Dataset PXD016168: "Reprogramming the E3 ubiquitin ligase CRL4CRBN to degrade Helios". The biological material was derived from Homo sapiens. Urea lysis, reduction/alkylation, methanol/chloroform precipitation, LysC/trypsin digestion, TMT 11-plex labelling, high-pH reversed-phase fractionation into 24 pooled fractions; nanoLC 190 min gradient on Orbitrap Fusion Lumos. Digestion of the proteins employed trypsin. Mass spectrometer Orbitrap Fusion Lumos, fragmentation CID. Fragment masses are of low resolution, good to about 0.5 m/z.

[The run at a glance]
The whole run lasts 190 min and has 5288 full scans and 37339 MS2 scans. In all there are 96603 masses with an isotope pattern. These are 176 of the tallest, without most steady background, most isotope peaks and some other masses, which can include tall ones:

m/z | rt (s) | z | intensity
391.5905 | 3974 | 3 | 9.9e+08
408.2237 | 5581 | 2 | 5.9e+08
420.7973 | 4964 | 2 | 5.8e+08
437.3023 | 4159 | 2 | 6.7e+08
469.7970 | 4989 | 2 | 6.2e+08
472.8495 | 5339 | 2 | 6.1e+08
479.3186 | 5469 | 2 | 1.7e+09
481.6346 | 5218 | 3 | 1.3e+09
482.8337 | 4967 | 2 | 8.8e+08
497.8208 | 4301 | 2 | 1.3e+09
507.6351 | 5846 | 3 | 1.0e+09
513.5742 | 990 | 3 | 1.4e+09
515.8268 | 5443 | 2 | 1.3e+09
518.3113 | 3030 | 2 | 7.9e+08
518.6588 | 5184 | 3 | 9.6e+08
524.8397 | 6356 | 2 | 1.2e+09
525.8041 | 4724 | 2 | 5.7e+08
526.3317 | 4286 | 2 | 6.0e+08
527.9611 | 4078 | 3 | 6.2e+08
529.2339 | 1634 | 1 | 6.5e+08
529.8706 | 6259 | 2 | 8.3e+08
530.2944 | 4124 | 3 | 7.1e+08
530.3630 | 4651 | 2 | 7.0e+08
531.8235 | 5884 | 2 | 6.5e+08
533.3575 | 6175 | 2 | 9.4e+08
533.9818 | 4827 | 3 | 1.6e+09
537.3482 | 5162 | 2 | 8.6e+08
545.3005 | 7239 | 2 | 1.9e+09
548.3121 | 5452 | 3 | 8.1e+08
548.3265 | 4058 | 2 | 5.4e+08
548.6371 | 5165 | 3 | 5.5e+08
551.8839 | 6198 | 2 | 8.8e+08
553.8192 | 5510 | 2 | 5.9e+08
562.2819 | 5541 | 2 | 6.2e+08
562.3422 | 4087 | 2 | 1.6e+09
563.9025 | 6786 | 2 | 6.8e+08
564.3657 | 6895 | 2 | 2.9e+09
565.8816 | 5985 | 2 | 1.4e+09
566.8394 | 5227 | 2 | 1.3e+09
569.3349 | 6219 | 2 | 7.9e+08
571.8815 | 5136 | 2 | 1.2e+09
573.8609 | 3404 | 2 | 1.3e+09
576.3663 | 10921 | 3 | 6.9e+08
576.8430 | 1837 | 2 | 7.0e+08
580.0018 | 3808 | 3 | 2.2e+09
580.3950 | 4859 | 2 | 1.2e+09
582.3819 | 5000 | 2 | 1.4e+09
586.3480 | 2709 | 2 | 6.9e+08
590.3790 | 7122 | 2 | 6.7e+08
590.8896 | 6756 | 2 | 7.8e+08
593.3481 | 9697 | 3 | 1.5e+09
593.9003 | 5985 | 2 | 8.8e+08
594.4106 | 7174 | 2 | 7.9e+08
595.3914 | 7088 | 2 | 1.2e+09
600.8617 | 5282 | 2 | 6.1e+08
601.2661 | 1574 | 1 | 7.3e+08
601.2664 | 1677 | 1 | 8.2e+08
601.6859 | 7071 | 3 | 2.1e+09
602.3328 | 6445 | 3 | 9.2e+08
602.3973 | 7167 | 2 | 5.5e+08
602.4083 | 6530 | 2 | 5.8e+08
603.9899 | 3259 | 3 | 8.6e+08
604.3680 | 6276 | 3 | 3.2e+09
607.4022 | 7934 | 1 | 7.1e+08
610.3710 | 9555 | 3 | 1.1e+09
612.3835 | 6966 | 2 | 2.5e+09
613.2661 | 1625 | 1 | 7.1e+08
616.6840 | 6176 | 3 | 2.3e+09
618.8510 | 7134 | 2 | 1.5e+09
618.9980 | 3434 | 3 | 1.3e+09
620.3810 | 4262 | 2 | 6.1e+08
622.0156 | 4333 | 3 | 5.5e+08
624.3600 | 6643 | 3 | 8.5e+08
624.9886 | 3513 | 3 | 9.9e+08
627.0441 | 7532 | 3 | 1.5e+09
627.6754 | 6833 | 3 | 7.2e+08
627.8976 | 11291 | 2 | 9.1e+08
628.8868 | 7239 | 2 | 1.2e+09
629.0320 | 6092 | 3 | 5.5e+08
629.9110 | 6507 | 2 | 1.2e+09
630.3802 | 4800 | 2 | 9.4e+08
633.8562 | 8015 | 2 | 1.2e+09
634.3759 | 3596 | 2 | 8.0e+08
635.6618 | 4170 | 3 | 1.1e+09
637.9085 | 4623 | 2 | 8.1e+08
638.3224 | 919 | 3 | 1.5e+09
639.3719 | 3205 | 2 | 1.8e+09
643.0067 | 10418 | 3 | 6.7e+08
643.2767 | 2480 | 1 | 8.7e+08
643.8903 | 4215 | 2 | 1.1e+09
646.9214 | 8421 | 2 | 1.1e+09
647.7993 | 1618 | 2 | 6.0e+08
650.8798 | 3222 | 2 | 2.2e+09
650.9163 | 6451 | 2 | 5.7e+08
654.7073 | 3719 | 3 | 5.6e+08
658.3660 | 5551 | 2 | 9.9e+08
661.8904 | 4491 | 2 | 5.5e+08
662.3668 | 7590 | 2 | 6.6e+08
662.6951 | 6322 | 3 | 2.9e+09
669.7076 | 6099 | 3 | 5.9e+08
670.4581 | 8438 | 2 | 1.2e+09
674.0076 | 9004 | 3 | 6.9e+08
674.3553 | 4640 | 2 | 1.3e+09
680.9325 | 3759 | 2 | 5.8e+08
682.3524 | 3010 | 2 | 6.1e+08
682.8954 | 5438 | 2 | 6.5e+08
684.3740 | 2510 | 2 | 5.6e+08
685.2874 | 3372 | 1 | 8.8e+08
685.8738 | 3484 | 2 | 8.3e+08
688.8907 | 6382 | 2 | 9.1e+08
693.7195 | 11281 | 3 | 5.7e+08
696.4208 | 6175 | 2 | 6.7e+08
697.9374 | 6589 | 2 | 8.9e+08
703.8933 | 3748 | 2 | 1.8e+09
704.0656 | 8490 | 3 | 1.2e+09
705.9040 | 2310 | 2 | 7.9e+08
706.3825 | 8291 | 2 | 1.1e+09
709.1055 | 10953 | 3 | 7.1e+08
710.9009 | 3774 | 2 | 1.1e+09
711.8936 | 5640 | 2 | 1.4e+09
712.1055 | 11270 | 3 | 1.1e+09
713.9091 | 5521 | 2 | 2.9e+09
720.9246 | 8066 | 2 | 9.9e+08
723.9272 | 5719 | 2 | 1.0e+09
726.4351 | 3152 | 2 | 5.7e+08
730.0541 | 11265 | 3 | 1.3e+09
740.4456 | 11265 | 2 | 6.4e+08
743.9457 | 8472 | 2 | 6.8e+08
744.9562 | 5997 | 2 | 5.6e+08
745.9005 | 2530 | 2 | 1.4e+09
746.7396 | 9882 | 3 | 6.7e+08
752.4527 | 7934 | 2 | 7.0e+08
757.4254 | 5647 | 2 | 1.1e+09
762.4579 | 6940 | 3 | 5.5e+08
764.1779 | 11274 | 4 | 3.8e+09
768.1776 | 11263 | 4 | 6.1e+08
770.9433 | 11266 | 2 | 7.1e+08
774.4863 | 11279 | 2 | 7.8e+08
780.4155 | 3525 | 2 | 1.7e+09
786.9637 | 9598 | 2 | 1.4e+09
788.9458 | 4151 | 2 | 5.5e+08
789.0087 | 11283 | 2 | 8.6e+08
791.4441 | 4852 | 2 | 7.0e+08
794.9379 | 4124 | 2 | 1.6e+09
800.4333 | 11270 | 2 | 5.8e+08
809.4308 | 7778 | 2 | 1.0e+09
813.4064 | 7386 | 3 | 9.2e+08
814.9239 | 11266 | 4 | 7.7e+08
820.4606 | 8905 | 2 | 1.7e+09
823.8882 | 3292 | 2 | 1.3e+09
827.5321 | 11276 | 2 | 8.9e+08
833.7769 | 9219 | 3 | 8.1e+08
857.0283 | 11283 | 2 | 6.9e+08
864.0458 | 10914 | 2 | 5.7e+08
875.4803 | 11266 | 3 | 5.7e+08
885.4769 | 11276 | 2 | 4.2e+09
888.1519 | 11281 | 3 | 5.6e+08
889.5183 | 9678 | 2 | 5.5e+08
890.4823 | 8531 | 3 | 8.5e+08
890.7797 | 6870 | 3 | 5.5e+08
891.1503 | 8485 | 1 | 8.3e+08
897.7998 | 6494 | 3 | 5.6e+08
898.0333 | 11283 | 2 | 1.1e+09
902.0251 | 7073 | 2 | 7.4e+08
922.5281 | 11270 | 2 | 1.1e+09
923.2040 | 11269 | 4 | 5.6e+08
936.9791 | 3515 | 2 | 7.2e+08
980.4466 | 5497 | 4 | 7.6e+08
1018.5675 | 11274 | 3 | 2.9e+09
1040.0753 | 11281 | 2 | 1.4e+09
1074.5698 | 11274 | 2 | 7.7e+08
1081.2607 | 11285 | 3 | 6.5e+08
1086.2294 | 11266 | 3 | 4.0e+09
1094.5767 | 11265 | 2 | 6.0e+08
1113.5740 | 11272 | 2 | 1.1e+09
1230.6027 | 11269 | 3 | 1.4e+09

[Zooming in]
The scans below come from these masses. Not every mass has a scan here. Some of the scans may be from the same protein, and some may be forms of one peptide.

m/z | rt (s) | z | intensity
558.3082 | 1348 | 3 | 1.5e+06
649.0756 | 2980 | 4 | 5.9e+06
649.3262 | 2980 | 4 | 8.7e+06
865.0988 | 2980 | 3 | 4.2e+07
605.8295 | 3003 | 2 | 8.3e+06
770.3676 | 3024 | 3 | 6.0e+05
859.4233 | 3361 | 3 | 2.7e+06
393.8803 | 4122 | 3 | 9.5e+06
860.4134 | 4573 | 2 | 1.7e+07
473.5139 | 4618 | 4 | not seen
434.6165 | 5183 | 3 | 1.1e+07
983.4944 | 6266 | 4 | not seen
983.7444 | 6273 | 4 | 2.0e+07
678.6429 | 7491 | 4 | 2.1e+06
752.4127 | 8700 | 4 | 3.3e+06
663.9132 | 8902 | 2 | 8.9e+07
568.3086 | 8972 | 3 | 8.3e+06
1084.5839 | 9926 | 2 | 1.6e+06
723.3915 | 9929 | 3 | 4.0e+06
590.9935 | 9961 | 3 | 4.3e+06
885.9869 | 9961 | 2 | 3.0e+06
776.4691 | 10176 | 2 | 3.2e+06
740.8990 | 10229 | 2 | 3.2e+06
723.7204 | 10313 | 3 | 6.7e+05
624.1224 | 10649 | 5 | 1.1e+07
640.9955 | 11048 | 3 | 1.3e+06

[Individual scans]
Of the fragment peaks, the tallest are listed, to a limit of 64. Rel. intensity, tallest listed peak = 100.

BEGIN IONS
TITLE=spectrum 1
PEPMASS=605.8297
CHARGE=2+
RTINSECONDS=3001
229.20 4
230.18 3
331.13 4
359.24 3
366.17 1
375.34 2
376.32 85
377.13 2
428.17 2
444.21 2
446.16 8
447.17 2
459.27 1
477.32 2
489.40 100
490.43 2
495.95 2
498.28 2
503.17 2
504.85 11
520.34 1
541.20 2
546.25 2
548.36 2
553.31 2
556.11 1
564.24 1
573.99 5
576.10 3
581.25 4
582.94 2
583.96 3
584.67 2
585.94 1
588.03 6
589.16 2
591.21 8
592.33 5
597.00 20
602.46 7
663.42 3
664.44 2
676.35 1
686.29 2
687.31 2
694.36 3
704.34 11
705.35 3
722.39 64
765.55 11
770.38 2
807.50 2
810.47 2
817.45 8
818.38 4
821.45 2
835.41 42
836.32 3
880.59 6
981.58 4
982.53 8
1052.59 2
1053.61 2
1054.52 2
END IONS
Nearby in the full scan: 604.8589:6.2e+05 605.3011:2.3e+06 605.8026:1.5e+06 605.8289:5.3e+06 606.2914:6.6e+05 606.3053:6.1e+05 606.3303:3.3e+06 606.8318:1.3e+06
Peak identities: y4 602.46, b1 +(tmt)-E 359.24, b5 880.59, b3-H2O 591.21, y3 or b2 446.16, y5 or b4 765.55, prec-H2O²⁺ 597.00
Best candidate: (tmt)-ESYRDRR
P(correct): 55%
Alternative assignments: (tmt)-ESM(ox)AGNK(tmt), probability 10%

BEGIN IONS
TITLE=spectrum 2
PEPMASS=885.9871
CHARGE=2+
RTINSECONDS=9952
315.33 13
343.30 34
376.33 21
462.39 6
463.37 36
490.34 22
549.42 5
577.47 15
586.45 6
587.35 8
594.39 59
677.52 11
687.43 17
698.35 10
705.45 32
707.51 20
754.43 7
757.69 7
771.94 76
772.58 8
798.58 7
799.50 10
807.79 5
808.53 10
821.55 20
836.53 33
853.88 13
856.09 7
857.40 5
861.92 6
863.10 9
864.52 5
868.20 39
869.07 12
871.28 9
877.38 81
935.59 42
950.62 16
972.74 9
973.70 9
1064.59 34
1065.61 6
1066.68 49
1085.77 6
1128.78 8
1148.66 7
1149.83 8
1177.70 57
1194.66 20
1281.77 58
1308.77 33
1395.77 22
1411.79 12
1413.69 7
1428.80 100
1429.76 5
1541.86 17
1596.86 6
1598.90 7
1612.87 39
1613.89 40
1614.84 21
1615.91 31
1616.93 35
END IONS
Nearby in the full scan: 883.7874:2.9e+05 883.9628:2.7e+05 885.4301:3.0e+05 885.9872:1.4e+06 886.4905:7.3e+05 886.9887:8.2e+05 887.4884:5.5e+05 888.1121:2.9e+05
Peak identities: y1 +K(tmt) 376.33, y2 +S 463.37, y3 +M 594.39, y4 +I 707.51, y5 +N 821.55, y6 +N 935.59, y7 +M 1066.68, y8 +Q 1194.66, y9 +S 1281.77, y10 +F 1428.80, b1 +(tmt)-I 343.30, b2 +F 490.34, b3 +S 577.47, b4 +Q 705.45, b5 +M 836.53, b6 +N 950.62, b7 +N 1064.59, b8 +I 1177.70, b9 +M 1308.77, b10 +S 1395.77, y10-NH3 1411.79, b4-H2O 687.43, a1 315.33, a2 462.39, a3 549.42, a4 677.52, a5 808.53, prec-H2O²⁺ 877.38, b7 iso1 1065.61, y10 iso1 1429.76
Best candidate: (tmt)-IFSQMNNIMSK(tmt)
P(correct): 99%

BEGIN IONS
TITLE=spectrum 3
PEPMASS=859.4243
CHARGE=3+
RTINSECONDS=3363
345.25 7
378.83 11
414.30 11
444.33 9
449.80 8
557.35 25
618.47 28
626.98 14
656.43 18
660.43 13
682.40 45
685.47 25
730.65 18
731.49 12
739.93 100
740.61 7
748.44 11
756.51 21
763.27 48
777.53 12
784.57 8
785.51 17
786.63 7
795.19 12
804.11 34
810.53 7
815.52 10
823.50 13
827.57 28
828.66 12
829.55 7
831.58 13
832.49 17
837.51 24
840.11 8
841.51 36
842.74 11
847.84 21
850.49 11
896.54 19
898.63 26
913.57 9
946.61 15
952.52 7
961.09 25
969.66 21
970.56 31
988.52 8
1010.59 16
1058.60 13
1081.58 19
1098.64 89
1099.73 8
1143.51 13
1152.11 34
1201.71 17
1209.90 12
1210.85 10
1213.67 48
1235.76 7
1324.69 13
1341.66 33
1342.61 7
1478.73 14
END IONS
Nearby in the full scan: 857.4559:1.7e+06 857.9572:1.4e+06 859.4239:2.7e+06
Peak identities: y5 557.35, y6 +V 656.43, y7 +E 785.51, y8 +Q 913.57, y9 +G 970.56, y11 +DQ 1213.67, y12 +Q 1341.66, y15²⁺ +AEH 840.11, y18²⁺ +AAA 946.61, b1 +(tmt)-D 345.25, b2 +V 444.33, b4 +LQ 685.47, b5 +A 756.51, b6 +A 827.57, b7 +A 898.63, b8 +A 969.66, b10 +EH 1235.76, b10²⁺ 618.47, b11²⁺ +Q 682.40, b13²⁺ +DQ 804.11, b14²⁺ +G 832.49, b16²⁺ +QE 961.09, b20²⁺ 1152.11, b21²⁺ +V 1201.71, y12-NH3 1324.69, b6-NH3 810.53, b14-H2O²⁺ 823.50, y13²⁺ or b12²⁺ 739.93, b15²⁺ or y8-NH3 896.54, y19²⁺ or b17²⁺ 1010.59, y10-NH3 or b9-NH3 1081.58, y10 or b9 1098.64, y13 or b12 1478.73, y7 iso1 786.63, b6 iso1 828.66, y12 iso1 1342.61
Best candidate: (tmt)-DVLQAAAAEHQDQGQEVN(-nh3)GEVR
P(correct): 70%

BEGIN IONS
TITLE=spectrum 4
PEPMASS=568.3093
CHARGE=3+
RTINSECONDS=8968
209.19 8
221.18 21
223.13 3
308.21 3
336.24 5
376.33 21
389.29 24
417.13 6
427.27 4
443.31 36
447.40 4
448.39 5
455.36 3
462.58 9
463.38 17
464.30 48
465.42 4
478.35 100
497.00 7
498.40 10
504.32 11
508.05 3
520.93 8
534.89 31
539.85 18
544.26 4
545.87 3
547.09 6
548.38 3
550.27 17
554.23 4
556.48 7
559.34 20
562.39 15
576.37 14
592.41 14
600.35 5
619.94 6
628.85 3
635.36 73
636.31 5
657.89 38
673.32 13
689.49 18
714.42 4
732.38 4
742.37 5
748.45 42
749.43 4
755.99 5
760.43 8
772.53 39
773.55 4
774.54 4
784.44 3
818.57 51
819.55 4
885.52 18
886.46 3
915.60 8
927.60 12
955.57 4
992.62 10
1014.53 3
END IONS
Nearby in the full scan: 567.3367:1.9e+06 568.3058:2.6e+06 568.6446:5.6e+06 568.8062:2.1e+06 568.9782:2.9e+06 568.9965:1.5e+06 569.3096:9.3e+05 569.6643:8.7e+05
Peak identities: y3 +LTR 389.29, y4 +D 504.32, y5 +M 635.36, y6 +I 748.45, y7 +H 885.52, y7²⁺ 443.31, y8 +E 1014.53, b2 +(tmt)-AF 448.39, b3 +Q 576.37, b4 +L 689.49, b5 +E 818.57, b6 +H 955.57, b6²⁺ 478.35, b7²⁺ +I 534.89, b8²⁺ +M 600.35, b9²⁺ +D 657.89, b10²⁺ +L 714.42, b3-NH3 559.34, b11-H2O²⁺ 755.99, a3 548.38, prec-H2O³⁺ 562.39, y5 iso1 636.31, y6 iso1 749.43, b5 iso1 819.55, y7 iso1 886.46
Best candidate: (tmt)-AFQLEHIMDLTR
P(correct): 99%

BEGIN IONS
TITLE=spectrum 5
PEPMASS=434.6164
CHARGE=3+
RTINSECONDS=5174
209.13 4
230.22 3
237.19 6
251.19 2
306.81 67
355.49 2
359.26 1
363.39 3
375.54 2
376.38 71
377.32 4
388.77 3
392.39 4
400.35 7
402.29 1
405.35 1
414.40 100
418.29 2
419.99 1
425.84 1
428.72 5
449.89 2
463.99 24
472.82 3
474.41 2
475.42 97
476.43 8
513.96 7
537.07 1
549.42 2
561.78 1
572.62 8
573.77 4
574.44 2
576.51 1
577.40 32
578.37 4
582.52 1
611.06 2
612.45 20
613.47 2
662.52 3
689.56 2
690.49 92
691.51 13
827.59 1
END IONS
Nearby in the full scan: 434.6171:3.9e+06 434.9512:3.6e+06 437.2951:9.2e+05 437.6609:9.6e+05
Peak identities: y1 +K(tmt) 376.38, y2 +V 475.42, y3 +H 612.45, y3²⁺ 306.81, y4²⁺ +I 363.39, b3 +(tmt)-SFL 577.40, b4 +I 690.49, b5²⁺ +H 414.40, b6²⁺ +V 463.99, y1 iso1 377.32, y2 iso1 476.43, b3 iso1 578.37, y3 iso1 613.47, b4 iso1 691.51
Best candidate: (tmt)-SFLIHVK(tmt)
P(correct): 99%

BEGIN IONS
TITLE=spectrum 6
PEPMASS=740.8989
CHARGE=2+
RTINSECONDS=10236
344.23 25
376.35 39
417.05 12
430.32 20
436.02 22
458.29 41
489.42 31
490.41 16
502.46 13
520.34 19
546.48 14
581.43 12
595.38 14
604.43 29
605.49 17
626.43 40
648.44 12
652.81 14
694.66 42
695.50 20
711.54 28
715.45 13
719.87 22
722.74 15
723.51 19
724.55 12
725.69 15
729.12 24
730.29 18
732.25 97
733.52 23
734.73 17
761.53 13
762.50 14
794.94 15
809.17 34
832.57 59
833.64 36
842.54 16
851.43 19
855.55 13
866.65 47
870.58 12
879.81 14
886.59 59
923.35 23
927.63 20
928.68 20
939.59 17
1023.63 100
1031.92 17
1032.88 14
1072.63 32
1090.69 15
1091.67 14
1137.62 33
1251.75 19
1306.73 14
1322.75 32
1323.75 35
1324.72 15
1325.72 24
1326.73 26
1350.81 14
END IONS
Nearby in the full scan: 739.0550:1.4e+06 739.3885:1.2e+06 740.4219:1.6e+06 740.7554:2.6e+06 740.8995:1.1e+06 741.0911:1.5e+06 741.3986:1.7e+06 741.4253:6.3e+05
Peak identities: y4 595.38, y6 +LF 855.55, y8 +PA 1023.63, y9 +N 1137.62, b1 +(tmt)-N 344.23, b2 +N 458.29, b4 +PA 626.43, b6 +LF 886.59, b7 +W 1072.63, b9 +FS 1306.73, a2 430.32, prec-H2O²⁺ 732.25
Best candidate: (tmt)-NNPALFWFSR
P(correct): 99%

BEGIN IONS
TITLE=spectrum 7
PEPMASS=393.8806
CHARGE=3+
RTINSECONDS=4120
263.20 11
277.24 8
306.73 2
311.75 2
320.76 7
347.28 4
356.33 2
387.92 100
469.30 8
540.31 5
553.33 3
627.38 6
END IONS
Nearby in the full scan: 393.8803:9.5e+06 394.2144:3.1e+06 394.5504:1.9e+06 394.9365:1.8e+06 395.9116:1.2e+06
Peak identities: y3 +FFR 469.30, y4 +A 540.31, y5 +S 627.38, b2 +(tmt)-WH 553.33, b2²⁺ 277.24, b3²⁺ +S 320.76, b4²⁺ +A 356.33, b4-H2O²⁺ 347.28, prec-H2O³⁺ 387.92
Best candidate: (tmt)-WHSAFFR
P(correct): 98%

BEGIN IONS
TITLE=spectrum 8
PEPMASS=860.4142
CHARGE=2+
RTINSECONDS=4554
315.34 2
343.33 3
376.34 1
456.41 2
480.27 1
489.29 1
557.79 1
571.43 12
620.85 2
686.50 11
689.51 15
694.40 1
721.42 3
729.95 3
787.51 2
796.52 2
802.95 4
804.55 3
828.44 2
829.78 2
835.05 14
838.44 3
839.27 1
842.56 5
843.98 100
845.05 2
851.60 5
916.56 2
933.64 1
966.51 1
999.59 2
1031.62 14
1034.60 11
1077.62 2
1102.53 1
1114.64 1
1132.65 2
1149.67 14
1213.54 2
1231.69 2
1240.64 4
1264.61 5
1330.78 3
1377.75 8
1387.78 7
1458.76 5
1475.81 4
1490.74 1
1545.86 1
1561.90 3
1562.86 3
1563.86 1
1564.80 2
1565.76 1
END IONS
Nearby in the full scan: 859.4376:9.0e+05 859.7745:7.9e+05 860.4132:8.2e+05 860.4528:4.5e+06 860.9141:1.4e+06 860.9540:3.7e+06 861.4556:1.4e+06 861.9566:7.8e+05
Peak identities: no assignments
Best candidate: unassigned

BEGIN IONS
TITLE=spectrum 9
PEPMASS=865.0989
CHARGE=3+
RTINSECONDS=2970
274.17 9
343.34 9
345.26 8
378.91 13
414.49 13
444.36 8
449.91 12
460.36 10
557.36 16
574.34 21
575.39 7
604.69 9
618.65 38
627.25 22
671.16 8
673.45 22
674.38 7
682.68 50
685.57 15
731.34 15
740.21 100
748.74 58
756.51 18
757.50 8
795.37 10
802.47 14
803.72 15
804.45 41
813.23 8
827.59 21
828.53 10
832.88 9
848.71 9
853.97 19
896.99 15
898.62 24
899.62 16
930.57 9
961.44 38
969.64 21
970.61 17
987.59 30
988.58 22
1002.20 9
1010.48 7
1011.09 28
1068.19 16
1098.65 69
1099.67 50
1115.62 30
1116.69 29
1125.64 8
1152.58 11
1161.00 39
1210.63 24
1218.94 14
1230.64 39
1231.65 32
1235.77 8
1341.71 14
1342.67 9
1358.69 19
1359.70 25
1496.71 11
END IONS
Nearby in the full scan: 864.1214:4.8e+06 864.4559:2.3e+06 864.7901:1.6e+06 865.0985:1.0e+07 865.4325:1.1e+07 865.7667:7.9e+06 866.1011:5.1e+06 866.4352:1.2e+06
Peak identities: y2 +VR 274.17, y4 +GE 460.36, y5 +N 574.34, y6 +V 673.45, y7 +E 802.47, y8 +Q 930.57, y9 +G 987.59, y10 +Q 1115.62, y11 +D 1230.64, y12 +Q 1358.69, y13²⁺ +H 748.74, y14²⁺ +E 813.23, y15²⁺ +A 848.71, b1 +(tmt)-D 345.26, b2 +V 444.36, b4 +LQ 685.57, b4²⁺ 343.34, b5 +A 756.51, b5²⁺ 378.91, b6 +A 827.59, b6²⁺ 414.49, b7 +A 898.62, b8 +A 969.64, b9 +E 1098.65, b10 +H 1235.77, b10²⁺ 618.65, b11²⁺ +Q 682.68, b12²⁺ +D 740.21, b14²⁺ +QG 832.88, b16²⁺ +QE 961.44, b20²⁺ 1161.00, y12-NH3 1341.71, y12-H2O²⁺ 671.16, b3 or y5-NH3 557.36, y5 iso1 575.39, y6 iso1 674.38, b5 iso1 757.50, b6 iso1 828.53, b7 iso1 899.62, b8 iso1 970.61, y9 iso1 988.58, b9 iso1 1099.67, y11 iso1 1231.65, y12-NH3 iso1 1342.67
Best candidate: (tmt)-DVLQAAAAEHQDQGQEVNGEVR
P(correct): 99%

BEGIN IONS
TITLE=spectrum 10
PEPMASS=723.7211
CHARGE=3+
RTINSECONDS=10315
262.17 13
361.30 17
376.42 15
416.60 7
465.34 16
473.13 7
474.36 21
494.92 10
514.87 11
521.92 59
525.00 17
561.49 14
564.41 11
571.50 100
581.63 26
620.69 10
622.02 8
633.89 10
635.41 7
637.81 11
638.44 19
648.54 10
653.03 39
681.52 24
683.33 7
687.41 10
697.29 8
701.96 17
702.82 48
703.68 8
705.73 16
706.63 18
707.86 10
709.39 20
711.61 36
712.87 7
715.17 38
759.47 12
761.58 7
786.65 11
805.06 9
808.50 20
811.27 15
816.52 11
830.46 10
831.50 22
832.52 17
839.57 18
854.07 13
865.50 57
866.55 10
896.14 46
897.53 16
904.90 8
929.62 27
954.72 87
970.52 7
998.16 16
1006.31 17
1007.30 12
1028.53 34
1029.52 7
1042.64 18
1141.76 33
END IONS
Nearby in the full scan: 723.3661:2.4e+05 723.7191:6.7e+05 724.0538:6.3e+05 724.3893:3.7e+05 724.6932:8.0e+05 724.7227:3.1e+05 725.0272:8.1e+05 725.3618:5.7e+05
Peak identities: y2 +SR 262.17, y3 +V 361.30, y4 +L 474.36, y5 +S 561.49, y6 +S 648.54, y7 +C(cam) 808.50, y8 +G 865.50, y9 +Y 1028.53, y9²⁺ 514.87, y10²⁺ +V 564.41, b6 816.52, b7 +I 929.62, b8 +L 1042.64, b8²⁺ 521.92, b9 +V 1141.76, b9²⁺ 571.50, b10²⁺ +Y 653.03, b11²⁺ +G 681.52, b12²⁺ +C(cam) 761.58, b13²⁺ +S 805.06, b16²⁺ +SLV 954.72, b17²⁺ +S 998.16, b14-H2O²⁺ 839.57, b15-H2O²⁺ 896.14, y8 iso1 866.55, y9 iso1 1029.52
Best candidate: (tmt)-ISN(deam)GDVILVYGC(cam)SSLVSR
P(correct): 90%

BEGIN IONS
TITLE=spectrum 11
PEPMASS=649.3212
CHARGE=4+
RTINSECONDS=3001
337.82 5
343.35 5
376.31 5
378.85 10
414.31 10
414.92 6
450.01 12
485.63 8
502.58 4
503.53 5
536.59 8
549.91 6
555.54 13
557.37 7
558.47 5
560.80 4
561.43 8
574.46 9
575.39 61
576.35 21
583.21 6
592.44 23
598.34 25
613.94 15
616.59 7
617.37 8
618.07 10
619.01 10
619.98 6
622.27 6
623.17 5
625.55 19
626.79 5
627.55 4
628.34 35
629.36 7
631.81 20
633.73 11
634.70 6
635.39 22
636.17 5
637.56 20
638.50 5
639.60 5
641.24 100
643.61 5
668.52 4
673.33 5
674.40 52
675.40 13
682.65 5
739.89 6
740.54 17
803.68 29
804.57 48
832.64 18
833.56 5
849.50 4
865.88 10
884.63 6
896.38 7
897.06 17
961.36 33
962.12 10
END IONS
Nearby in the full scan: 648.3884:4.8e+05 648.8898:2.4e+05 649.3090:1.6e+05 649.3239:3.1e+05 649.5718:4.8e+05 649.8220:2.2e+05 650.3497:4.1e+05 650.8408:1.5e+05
Compared with scan 9, the neutral mass is about 0.98 Da heavier. The peaks in common include that scan's b11²⁺, b14²⁺ and b16²⁺.
Peak identities: y5 575.39, y6 +V 674.40, y11²⁺ 616.59, y16²⁺ 884.63, y17³⁺ +A 613.94, y18³⁺ +A 637.56, b11²⁺ 682.65, b14²⁺ +DQG 832.64, b16²⁺ +QE 961.36, y5 iso1 576.35, y6 iso1 675.40
Best candidate: (tmt)-DVLQAAAAEHQDQGQEVN(deam)GEVR
P(correct): 70%
Alternative assignments: (tmt)-DVLQAAAAEHQ(deam)DQGQEVNGEVR, probability 5%

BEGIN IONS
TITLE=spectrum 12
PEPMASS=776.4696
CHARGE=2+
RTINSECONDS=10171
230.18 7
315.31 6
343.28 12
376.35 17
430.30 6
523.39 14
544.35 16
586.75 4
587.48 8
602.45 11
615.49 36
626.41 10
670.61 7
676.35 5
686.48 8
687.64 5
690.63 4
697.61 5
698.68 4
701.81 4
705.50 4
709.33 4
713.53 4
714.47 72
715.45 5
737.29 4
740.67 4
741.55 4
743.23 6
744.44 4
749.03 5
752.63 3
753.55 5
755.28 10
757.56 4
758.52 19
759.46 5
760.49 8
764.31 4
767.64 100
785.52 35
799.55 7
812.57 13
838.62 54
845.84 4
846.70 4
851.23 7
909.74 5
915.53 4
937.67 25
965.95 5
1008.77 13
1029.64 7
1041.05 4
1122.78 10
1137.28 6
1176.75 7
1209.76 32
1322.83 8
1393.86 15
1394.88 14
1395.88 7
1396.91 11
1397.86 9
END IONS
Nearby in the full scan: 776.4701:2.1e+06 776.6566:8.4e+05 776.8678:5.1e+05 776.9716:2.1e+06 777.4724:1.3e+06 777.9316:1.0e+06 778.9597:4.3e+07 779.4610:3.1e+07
Peak identities: y1 +K(tmt) 376.35, y2 +F 523.39, y3 +F 670.61, y5 +AP 838.62, y6 +V 937.67, y7 +A 1008.77, y8 +N 1122.78, y9 +S 1209.76, b1 +(tmt)-I 343.28, b2 +S 430.30, b3 +N 544.35, b4 +A 615.49, b5 +V 714.47, b6 +A 785.52, b8 +PF 1029.64, b9 +F 1176.75, b5-NH3 697.61, a1 315.31, a4 587.48, a5 686.48, a6 757.56, prec-H2O²⁺ 767.64, b5 iso1 715.45
Best candidate: (tmt)-ISNAVAPFFK(tmt)
P(correct): 99%

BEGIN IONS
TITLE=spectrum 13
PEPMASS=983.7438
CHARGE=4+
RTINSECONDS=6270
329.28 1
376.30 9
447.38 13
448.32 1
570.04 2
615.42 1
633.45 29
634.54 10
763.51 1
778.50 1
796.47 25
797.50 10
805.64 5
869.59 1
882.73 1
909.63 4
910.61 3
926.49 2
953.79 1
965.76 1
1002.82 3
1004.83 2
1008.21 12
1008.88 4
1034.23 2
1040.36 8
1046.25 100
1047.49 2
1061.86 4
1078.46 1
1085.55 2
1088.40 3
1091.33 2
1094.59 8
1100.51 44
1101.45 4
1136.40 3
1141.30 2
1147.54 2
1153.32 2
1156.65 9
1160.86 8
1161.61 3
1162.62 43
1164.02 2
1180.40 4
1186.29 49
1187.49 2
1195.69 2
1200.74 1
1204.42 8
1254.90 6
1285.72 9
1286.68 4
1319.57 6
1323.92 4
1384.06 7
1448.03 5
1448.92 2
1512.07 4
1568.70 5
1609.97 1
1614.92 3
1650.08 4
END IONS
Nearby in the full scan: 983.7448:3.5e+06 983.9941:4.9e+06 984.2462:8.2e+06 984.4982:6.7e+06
Peak identities: y1 +K(tmt) 376.30, y2 +A 447.38, y3 +W 633.45, y4 +Y 796.47, y18²⁺ 1161.61, y21²⁺ +PQV 1323.92, b1 +(tmt)-V 329.28, b9 1156.65, b10 +E 1285.72, b20²⁺ 1160.86, b21²⁺ +S 1204.42, b22²⁺ +T 1254.90, b28²⁺ 1650.08, y2 iso1 448.32, y3 iso1 634.54, y4 iso1 797.50, b10 iso1 1286.68
Best candidate: (tmt)-VPNSSVNQTEPQVSSSHNPTSTEEQQLYWAK(tmt) with an M+1 precursor
P(correct): 40%
Alternative assignments: (tmt)-VPNSSVNQTEPQVSSSHN(deam)PTSTEEQQLYWAK(tmt), probability 25%; (tmt)-VPNSSVNQTEPQ(deam)VSSSHNPTSTEEQQLYWAK(tmt), probability 15%

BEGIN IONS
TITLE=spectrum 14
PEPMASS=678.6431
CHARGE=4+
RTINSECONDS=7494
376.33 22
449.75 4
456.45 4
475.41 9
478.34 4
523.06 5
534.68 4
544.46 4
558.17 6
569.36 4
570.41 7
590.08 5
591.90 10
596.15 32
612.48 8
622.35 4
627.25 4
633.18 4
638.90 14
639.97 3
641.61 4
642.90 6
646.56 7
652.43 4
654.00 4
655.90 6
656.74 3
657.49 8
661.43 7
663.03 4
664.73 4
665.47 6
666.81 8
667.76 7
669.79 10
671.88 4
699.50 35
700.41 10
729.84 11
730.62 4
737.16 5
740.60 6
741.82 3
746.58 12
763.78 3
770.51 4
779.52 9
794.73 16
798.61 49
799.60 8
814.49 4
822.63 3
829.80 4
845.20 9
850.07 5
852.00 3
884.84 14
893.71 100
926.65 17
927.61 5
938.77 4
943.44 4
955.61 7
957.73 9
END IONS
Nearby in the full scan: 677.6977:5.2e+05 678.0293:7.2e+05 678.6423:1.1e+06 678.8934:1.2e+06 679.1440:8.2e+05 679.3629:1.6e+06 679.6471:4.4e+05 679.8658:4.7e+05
Peak identities: y1 +K(tmt) 376.33, y2 +V 475.41, y3 +H 612.48, y4 +S 699.50, y7 +GAQ 955.61, y9²⁺ +NL 591.90, y11²⁺ +IY 729.84, y12²⁺ +E 794.73, y13²⁺ +T 845.20, y14²⁺ +P 893.71, y14³⁺ 596.15, b5 569.36, b6 +K(tmt) 926.65, b18³⁺ 746.58, b19³⁺ +V 779.52, y4 iso1 700.41, b6 iso1 927.61
Best candidate: IINEVK(tmt)PTEIYNLGAQSHVK(tmt)
P(correct): 99%

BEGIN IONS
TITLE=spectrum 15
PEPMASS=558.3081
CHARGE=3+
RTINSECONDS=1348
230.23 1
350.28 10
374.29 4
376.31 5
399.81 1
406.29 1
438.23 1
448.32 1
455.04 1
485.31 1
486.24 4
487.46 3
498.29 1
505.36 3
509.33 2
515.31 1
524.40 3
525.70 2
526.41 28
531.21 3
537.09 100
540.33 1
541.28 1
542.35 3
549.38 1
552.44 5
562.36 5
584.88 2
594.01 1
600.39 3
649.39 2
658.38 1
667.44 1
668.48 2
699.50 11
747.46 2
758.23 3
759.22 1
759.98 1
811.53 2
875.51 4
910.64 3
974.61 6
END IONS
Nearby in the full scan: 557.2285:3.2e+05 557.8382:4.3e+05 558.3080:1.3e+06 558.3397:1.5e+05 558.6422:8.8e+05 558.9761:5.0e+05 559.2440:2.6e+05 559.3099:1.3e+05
Peak identities: y1 +K(tmt) 376.31, y2 +E 505.36, y3 +G 562.36, y4 +H 699.50, y4²⁺ 350.28, y7²⁺ +M(ox)QV 537.09, b3 +(tmt)-QEL 600.39, b4 +M(ox) 747.46, b4²⁺ 374.29, b5 +Q 875.51, b6 +V 974.61, prec-H2O³⁺ 552.44
Best candidate: (tmt)-QELM(ox)QVHGEK(tmt)
P(correct): 99%

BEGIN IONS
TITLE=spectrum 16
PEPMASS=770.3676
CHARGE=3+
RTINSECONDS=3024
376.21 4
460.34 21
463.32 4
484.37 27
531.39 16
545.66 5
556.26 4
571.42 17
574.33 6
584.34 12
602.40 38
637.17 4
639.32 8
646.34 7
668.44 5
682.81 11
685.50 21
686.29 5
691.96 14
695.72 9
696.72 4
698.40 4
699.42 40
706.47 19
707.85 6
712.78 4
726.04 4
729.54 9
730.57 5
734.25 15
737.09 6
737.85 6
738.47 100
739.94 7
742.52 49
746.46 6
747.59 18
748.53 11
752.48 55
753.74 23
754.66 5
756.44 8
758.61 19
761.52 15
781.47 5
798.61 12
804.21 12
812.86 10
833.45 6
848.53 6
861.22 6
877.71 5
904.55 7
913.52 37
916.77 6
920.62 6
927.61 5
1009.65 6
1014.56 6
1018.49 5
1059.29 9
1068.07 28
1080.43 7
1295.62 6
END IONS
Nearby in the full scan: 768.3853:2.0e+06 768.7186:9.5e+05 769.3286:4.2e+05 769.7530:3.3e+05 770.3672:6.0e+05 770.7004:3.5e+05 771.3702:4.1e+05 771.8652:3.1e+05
Peak identities: y4 484.37, y5 +S 571.42, y6 +N 685.50, y7 +L 798.61, y8 +E 927.61, y9 +S 1014.56, y12²⁺ +C(cam)TN 695.72, y13²⁺ +S 738.47, b6 833.45, b7 +S 920.62, b8 +C(cam) 1080.43, b10 +TN 1295.62, b11²⁺ +S 691.96, b12²⁺ +E 756.44, b13²⁺ +L 812.86, b15²⁺ +NS 913.52, b17²⁺ +PL 1018.49, b18²⁺ +V 1068.07, y6-NH3 668.44, b11-H2O²⁺ 682.81, b12-H2O²⁺ 747.59, b15-H2O²⁺ 904.55, b17-H2O²⁺ 1009.65, b18-H2O²⁺ 1059.29
Best candidate: (tmt)-GSTDNESC(cam)TNSELNSPLVR
P(correct): 99%

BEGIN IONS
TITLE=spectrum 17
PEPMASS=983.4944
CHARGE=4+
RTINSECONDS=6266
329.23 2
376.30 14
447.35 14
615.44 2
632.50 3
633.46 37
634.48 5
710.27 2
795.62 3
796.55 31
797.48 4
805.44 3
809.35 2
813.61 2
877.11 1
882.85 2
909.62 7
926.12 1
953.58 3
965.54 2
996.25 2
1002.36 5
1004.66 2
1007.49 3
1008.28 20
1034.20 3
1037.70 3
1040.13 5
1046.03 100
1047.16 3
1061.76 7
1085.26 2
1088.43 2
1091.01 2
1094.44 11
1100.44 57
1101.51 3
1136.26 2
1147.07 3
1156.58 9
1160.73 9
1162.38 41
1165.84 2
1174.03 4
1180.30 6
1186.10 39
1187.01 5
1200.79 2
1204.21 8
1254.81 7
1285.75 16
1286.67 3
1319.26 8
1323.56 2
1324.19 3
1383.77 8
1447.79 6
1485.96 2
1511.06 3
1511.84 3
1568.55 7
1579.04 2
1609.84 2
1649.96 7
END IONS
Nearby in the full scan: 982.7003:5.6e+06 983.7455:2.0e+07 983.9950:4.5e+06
Peak identities: y1 +K(tmt) 376.30, y2 +A 447.35, y3 +W 633.46, y4 +Y 796.55, y5 +L 909.62, y6 +Q 1037.70, y7 +Q 1165.84, b6 813.61, b9 +NQT 1156.58, b10 +E 1285.75, b18²⁺ 1061.76, b20²⁺ +PT 1160.73, b21²⁺ +S 1204.21, b22²⁺ +T 1254.81, b23²⁺ +E 1319.26, b24²⁺ +E 1383.77, b25²⁺ +Q 1447.79, b26²⁺ +Q 1511.84, b27²⁺ +L 1568.55, b28²⁺ +Y 1649.96, y3-H2O 615.44, y3 iso1 634.48, y4 iso1 797.48, b10 iso1 1286.67
Best candidate: (tmt)-VPNSSVNQTEPQVSSSHNPTSTEEQQLYWAK(tmt)
P(correct): 99%

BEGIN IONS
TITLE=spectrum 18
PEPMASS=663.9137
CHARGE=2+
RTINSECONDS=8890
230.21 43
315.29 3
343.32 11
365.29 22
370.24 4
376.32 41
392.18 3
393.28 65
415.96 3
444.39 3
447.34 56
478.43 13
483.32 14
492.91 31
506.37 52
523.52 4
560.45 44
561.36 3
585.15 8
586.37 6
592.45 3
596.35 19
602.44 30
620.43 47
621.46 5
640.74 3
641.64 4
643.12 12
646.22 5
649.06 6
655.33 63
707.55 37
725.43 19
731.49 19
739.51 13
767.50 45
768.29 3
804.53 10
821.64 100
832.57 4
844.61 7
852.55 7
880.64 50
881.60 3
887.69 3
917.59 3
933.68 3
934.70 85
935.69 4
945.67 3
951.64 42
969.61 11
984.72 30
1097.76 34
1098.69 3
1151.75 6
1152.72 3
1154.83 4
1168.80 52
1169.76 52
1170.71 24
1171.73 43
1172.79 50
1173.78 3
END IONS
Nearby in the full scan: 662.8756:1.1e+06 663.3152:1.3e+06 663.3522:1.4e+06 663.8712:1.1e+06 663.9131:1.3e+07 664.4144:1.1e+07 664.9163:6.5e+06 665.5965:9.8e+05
Peak identities: y1 +K(tmt) 376.32, y2 +A 447.34, y3 +L 560.45, y4 +F 707.55, y5 +N 821.64, y6 +I 934.70, b1 +(tmt)-Y 393.28, b2 +I 506.37, b3 +N 620.43, b4 +F 767.50, b5 +L 880.64, b6 +A 951.64, y5-NH3 804.53, y6-NH3 917.59, b3-H2O 602.44, b6-H2O 933.68, a1 365.29, a2 478.43, a3 592.45, a4 739.51, a5 852.55, prec-H2O²⁺ 655.33, y3 iso1 561.36, b3 iso1 621.46, b5 iso1 881.60, y6 iso1 935.69
Best candidate: (tmt)-YINFLAK(tmt)
P(correct): 99%

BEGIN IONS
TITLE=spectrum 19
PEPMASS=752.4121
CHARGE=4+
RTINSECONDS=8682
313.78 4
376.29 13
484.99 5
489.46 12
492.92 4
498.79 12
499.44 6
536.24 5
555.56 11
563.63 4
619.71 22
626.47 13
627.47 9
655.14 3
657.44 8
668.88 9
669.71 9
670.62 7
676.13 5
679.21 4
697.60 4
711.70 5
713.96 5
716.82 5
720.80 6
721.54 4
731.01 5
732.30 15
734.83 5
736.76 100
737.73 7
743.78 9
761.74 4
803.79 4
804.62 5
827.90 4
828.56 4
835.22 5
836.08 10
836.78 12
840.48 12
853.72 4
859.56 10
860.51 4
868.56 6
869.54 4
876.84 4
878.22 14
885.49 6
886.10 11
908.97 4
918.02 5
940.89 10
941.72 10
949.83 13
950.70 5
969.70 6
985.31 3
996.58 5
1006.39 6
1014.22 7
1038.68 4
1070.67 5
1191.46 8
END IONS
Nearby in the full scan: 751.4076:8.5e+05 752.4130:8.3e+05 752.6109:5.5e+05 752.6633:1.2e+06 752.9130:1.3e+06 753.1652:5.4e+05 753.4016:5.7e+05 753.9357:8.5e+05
Peak identities: y1 +K(tmt) 376.29, y2 +L 489.46, y3 +H 626.47, y3²⁺ 313.78, y5 +LE 868.56, y7 +GL 1038.68, y11²⁺ 743.78, y13²⁺ +GQ 836.08, b4 657.44, b6 +MA 859.56, b7 +H 996.58, b7²⁺ 498.79, b10²⁺ +IQV 668.88, b11²⁺ +G 697.60, b20²⁺ 1191.46, b22³⁺ +HL 878.22, b8²⁺ or y8²⁺ 555.56, y9²⁺ or b9²⁺ 619.71, b21³⁺ or y21-H2O³⁺ 840.48, y15²⁺ or b15²⁺ 949.83, b6 iso1 860.51
Best candidate: (tmt)-LQGEMAHIQVGQM(ox)TQAGLLEHLK(tmt)
P(correct): 98%

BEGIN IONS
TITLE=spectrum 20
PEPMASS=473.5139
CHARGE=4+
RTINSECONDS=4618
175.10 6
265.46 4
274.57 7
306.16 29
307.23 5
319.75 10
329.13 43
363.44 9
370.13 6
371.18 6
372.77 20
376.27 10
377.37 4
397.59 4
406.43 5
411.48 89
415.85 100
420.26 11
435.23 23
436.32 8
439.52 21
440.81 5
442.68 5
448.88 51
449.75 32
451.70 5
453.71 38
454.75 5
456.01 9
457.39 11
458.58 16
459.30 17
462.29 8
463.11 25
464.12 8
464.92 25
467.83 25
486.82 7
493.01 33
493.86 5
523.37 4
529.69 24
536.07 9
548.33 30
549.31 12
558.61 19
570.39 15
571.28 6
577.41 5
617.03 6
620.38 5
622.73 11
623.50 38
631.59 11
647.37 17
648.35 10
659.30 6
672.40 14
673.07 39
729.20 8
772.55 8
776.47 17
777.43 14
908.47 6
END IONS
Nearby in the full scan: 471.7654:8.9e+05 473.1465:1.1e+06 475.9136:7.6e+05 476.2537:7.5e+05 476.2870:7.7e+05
Peak identities: y1 +R 175.10, y2 +M 306.16, y3 +E 435.23, y4 +L 548.33, y5 +V 647.37, y6 +E 776.47, y8²⁺ +YM 536.07, b3²⁺ +(tmt)-K(tmt)PH 411.48, b4²⁺ +Y 493.01, b5²⁺ +M 558.61, b5³⁺ 372.77, b6²⁺ +E 622.73, b6³⁺ 415.85, b7²⁺ +V 672.40, b7³⁺ 448.88, y3 iso1 436.32, y4 iso1 549.31
Best candidate: (tmt)-K(tmt)PHYMEVLEMR
P(correct): 99%

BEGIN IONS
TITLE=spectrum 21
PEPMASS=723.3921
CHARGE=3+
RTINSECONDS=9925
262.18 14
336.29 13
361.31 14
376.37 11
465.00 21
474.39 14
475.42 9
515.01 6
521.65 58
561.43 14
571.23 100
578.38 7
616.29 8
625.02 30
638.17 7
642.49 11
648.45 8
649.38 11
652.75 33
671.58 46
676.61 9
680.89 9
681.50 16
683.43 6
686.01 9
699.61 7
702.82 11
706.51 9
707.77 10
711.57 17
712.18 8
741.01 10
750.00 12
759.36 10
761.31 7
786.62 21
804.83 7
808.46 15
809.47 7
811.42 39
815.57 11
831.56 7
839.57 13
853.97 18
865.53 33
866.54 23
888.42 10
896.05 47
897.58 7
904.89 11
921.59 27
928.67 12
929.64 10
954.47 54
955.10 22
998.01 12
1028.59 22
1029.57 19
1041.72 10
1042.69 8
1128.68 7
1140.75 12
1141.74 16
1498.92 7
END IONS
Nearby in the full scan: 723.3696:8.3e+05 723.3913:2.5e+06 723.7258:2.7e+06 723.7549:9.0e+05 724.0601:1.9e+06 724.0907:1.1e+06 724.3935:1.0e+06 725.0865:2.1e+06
Against scan 10, this peptide measures about 0.99 Da lighter. Recurring here: scan 10's y3, y4, y5, y6, y7, y8, y9 and y9²⁺.
Peak identities: y2 +SR 262.18, y3 +V 361.31, y4 +L 474.39, y5 +S 561.43, y6 +S 648.45, y7 +C(cam) 808.46, y8 +G 865.53, y9 +Y 1028.59, y9²⁺ 515.01, b6 815.57, b7 +I 928.67, b7²⁺ 465.00, b8 +L 1041.72, b8²⁺ 521.65, b9 +V 1140.75, b9²⁺ 571.23, b10²⁺ +Y 652.75, b11²⁺ +G 680.89, b12²⁺ +C(cam) 761.31, b16²⁺ 954.47, b17²⁺ +S 998.01, y7 iso1 809.47, y8 iso1 866.54
Best candidate: (tmt)-ISNGDVILVYGC(cam)SSLVSR
P(correct): 90%

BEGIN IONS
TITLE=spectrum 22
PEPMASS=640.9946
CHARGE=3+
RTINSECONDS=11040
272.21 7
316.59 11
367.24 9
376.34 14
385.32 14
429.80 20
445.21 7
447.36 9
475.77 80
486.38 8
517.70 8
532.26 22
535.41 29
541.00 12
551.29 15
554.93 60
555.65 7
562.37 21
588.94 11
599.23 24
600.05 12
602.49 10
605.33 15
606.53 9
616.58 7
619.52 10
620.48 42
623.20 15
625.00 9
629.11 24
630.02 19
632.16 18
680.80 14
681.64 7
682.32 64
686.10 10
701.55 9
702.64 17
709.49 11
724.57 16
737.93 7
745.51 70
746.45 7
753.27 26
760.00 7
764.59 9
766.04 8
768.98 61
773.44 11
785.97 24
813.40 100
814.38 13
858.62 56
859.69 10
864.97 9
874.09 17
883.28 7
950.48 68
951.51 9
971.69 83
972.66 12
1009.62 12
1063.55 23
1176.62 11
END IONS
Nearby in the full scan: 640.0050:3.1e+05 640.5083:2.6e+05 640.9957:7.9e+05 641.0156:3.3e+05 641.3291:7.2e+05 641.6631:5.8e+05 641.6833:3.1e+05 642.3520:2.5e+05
Peak identities: y4 551.29, y5 +M 682.32, y6 +M 813.40, y7 +H 950.48, y7²⁺ 475.77, y8 +L 1063.55, y8²⁺ 532.26, y9 +L 1176.62, y9²⁺ 588.94, b3 +(tmt)-ASF 535.41, b5 +PI 745.51, b6 +L 858.62, b7 +L 971.69, b7²⁺ 486.38, b8²⁺ +H 554.93, b9²⁺ +M 620.48, b10²⁺ +M 686.10, b11²⁺ +C(cam) 766.04, b13²⁺ +SE 874.09, b13-H2O²⁺ 864.97, b5 iso1 746.45, y6 iso1 814.38, b6 iso1 859.69, y7 iso1 951.51, b7 iso1 972.66
Best candidate: (tmt)-ASFPILLHMMC(cam)SER
P(correct): 99%

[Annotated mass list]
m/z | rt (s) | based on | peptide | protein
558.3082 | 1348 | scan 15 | (tmt)-QELM(ox)QVHGEK(tmt) | GOLGA3
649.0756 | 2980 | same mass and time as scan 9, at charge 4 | (tmt)-DVLQAAAAEHQDQGQEVNGEVR | GOLGA3
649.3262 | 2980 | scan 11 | (tmt)-DVLQAAAAEHQDQGQEVN(deam)GEVR (uncertain) | GOLGA3, if the peptide is right
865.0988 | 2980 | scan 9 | (tmt)-DVLQAAAAEHQDQGQEVNGEVR | GOLGA3
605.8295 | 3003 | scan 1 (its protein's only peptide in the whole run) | (tmt)-ESYRDRR (uncertain) | SYNM, if the peptide is right (rests on one peptide)
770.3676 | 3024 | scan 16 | (tmt)-GSTDNESC(cam)TNSELNSPLVR | BIRC6
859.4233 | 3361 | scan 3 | (tmt)-DVLQAAAAEHQDQGQEVN(-nh3)GEVR (uncertain) | GOLGA3, if the peptide is right
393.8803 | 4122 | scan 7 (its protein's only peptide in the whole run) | (tmt)-WHSAFFR | JADE1 (rests on one peptide)
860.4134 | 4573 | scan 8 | unknown | -
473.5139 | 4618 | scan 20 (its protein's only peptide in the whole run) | (tmt)-K(tmt)PHYMEVLEMR | POLR2M (rests on one peptide)
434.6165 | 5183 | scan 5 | (tmt)-SFLIHVK(tmt) | BIRC6
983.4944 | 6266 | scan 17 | (tmt)-VPNSSVNQTEPQVSSSHNPTSTEEQQLYWAK(tmt) | BIRC6
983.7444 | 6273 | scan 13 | (tmt)-VPNSSVNQTEPQVSSSHNPTSTEEQQLYWAK(tmt) with an M+1 precursor (only a guess) | BIRC6, if the peptide is right
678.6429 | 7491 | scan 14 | IINEVK(tmt)PTEIYNLGAQSHVK(tmt) | GMDS
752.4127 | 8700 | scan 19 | (tmt)-LQGEMAHIQVGQM(ox)TQAGLLEHLK(tmt) | GOLGA3
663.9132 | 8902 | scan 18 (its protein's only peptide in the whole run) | (tmt)-YINFLAK(tmt) | TAL1 (rests on one peptide)
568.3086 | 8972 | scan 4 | (tmt)-AFQLEHIMDLTR | DYNC1H1
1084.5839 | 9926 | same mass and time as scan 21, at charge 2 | (tmt)-ISNGDVILVYGC(cam)SSLVSR | EIF2B4
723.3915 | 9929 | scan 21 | (tmt)-ISNGDVILVYGC(cam)SSLVSR | EIF2B4
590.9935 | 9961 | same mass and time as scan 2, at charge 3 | (tmt)-IFSQMNNIMSK(tmt) | BIRC6
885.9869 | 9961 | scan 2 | (tmt)-IFSQMNNIMSK(tmt) | BIRC6
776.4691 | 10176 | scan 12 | (tmt)-ISNAVAPFFK(tmt) | DYNC1H1
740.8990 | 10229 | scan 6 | (tmt)-NNPALFWFSR | ITPR2
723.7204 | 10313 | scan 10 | (tmt)-ISN(deam)GDVILVYGC(cam)SSLVSR | EIF2B4
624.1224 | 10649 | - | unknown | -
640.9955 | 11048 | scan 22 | (tmt)-ASFPILLHMMC(cam)SER | ITPR2

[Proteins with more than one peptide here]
- Scans 2, 5, 16 and 17: 4 peptides of Dual E2 ubiquitin-conjugating enzyme/E3 ubiquitin-protein ligase BIRC6 (BIRC6, Q9NR09). These scans cover residues 606-624, 645-655, 1219-1225 and 4261-4291 of its 4857 residues. Scan 13 may belong here too.
- Scans 4 and 12: 2 peptides of Cytoplasmic dynein 1 heavy chain 1 (DYNC1H1, Q14204). These scans cover residues 153-162 and 2440-2451 of its 4646 residues.
- Scans 6 and 22: 2 peptides of Inositol 1,4,5-trisphosphate-gated calcium channel ITPR2 (ITPR2, Q14571). These scans cover residues 1350-1363 and 2215-2224 of its 2701 residues.
- Scans 9, 15 and 19: 3 peptides of Golgin subfamily A member 3 (GOLGA3, Q08378). These scans cover residues 363-384, 592-614 and 885-894 of its 1498 residues. Scans 3 and 11 may belong here too.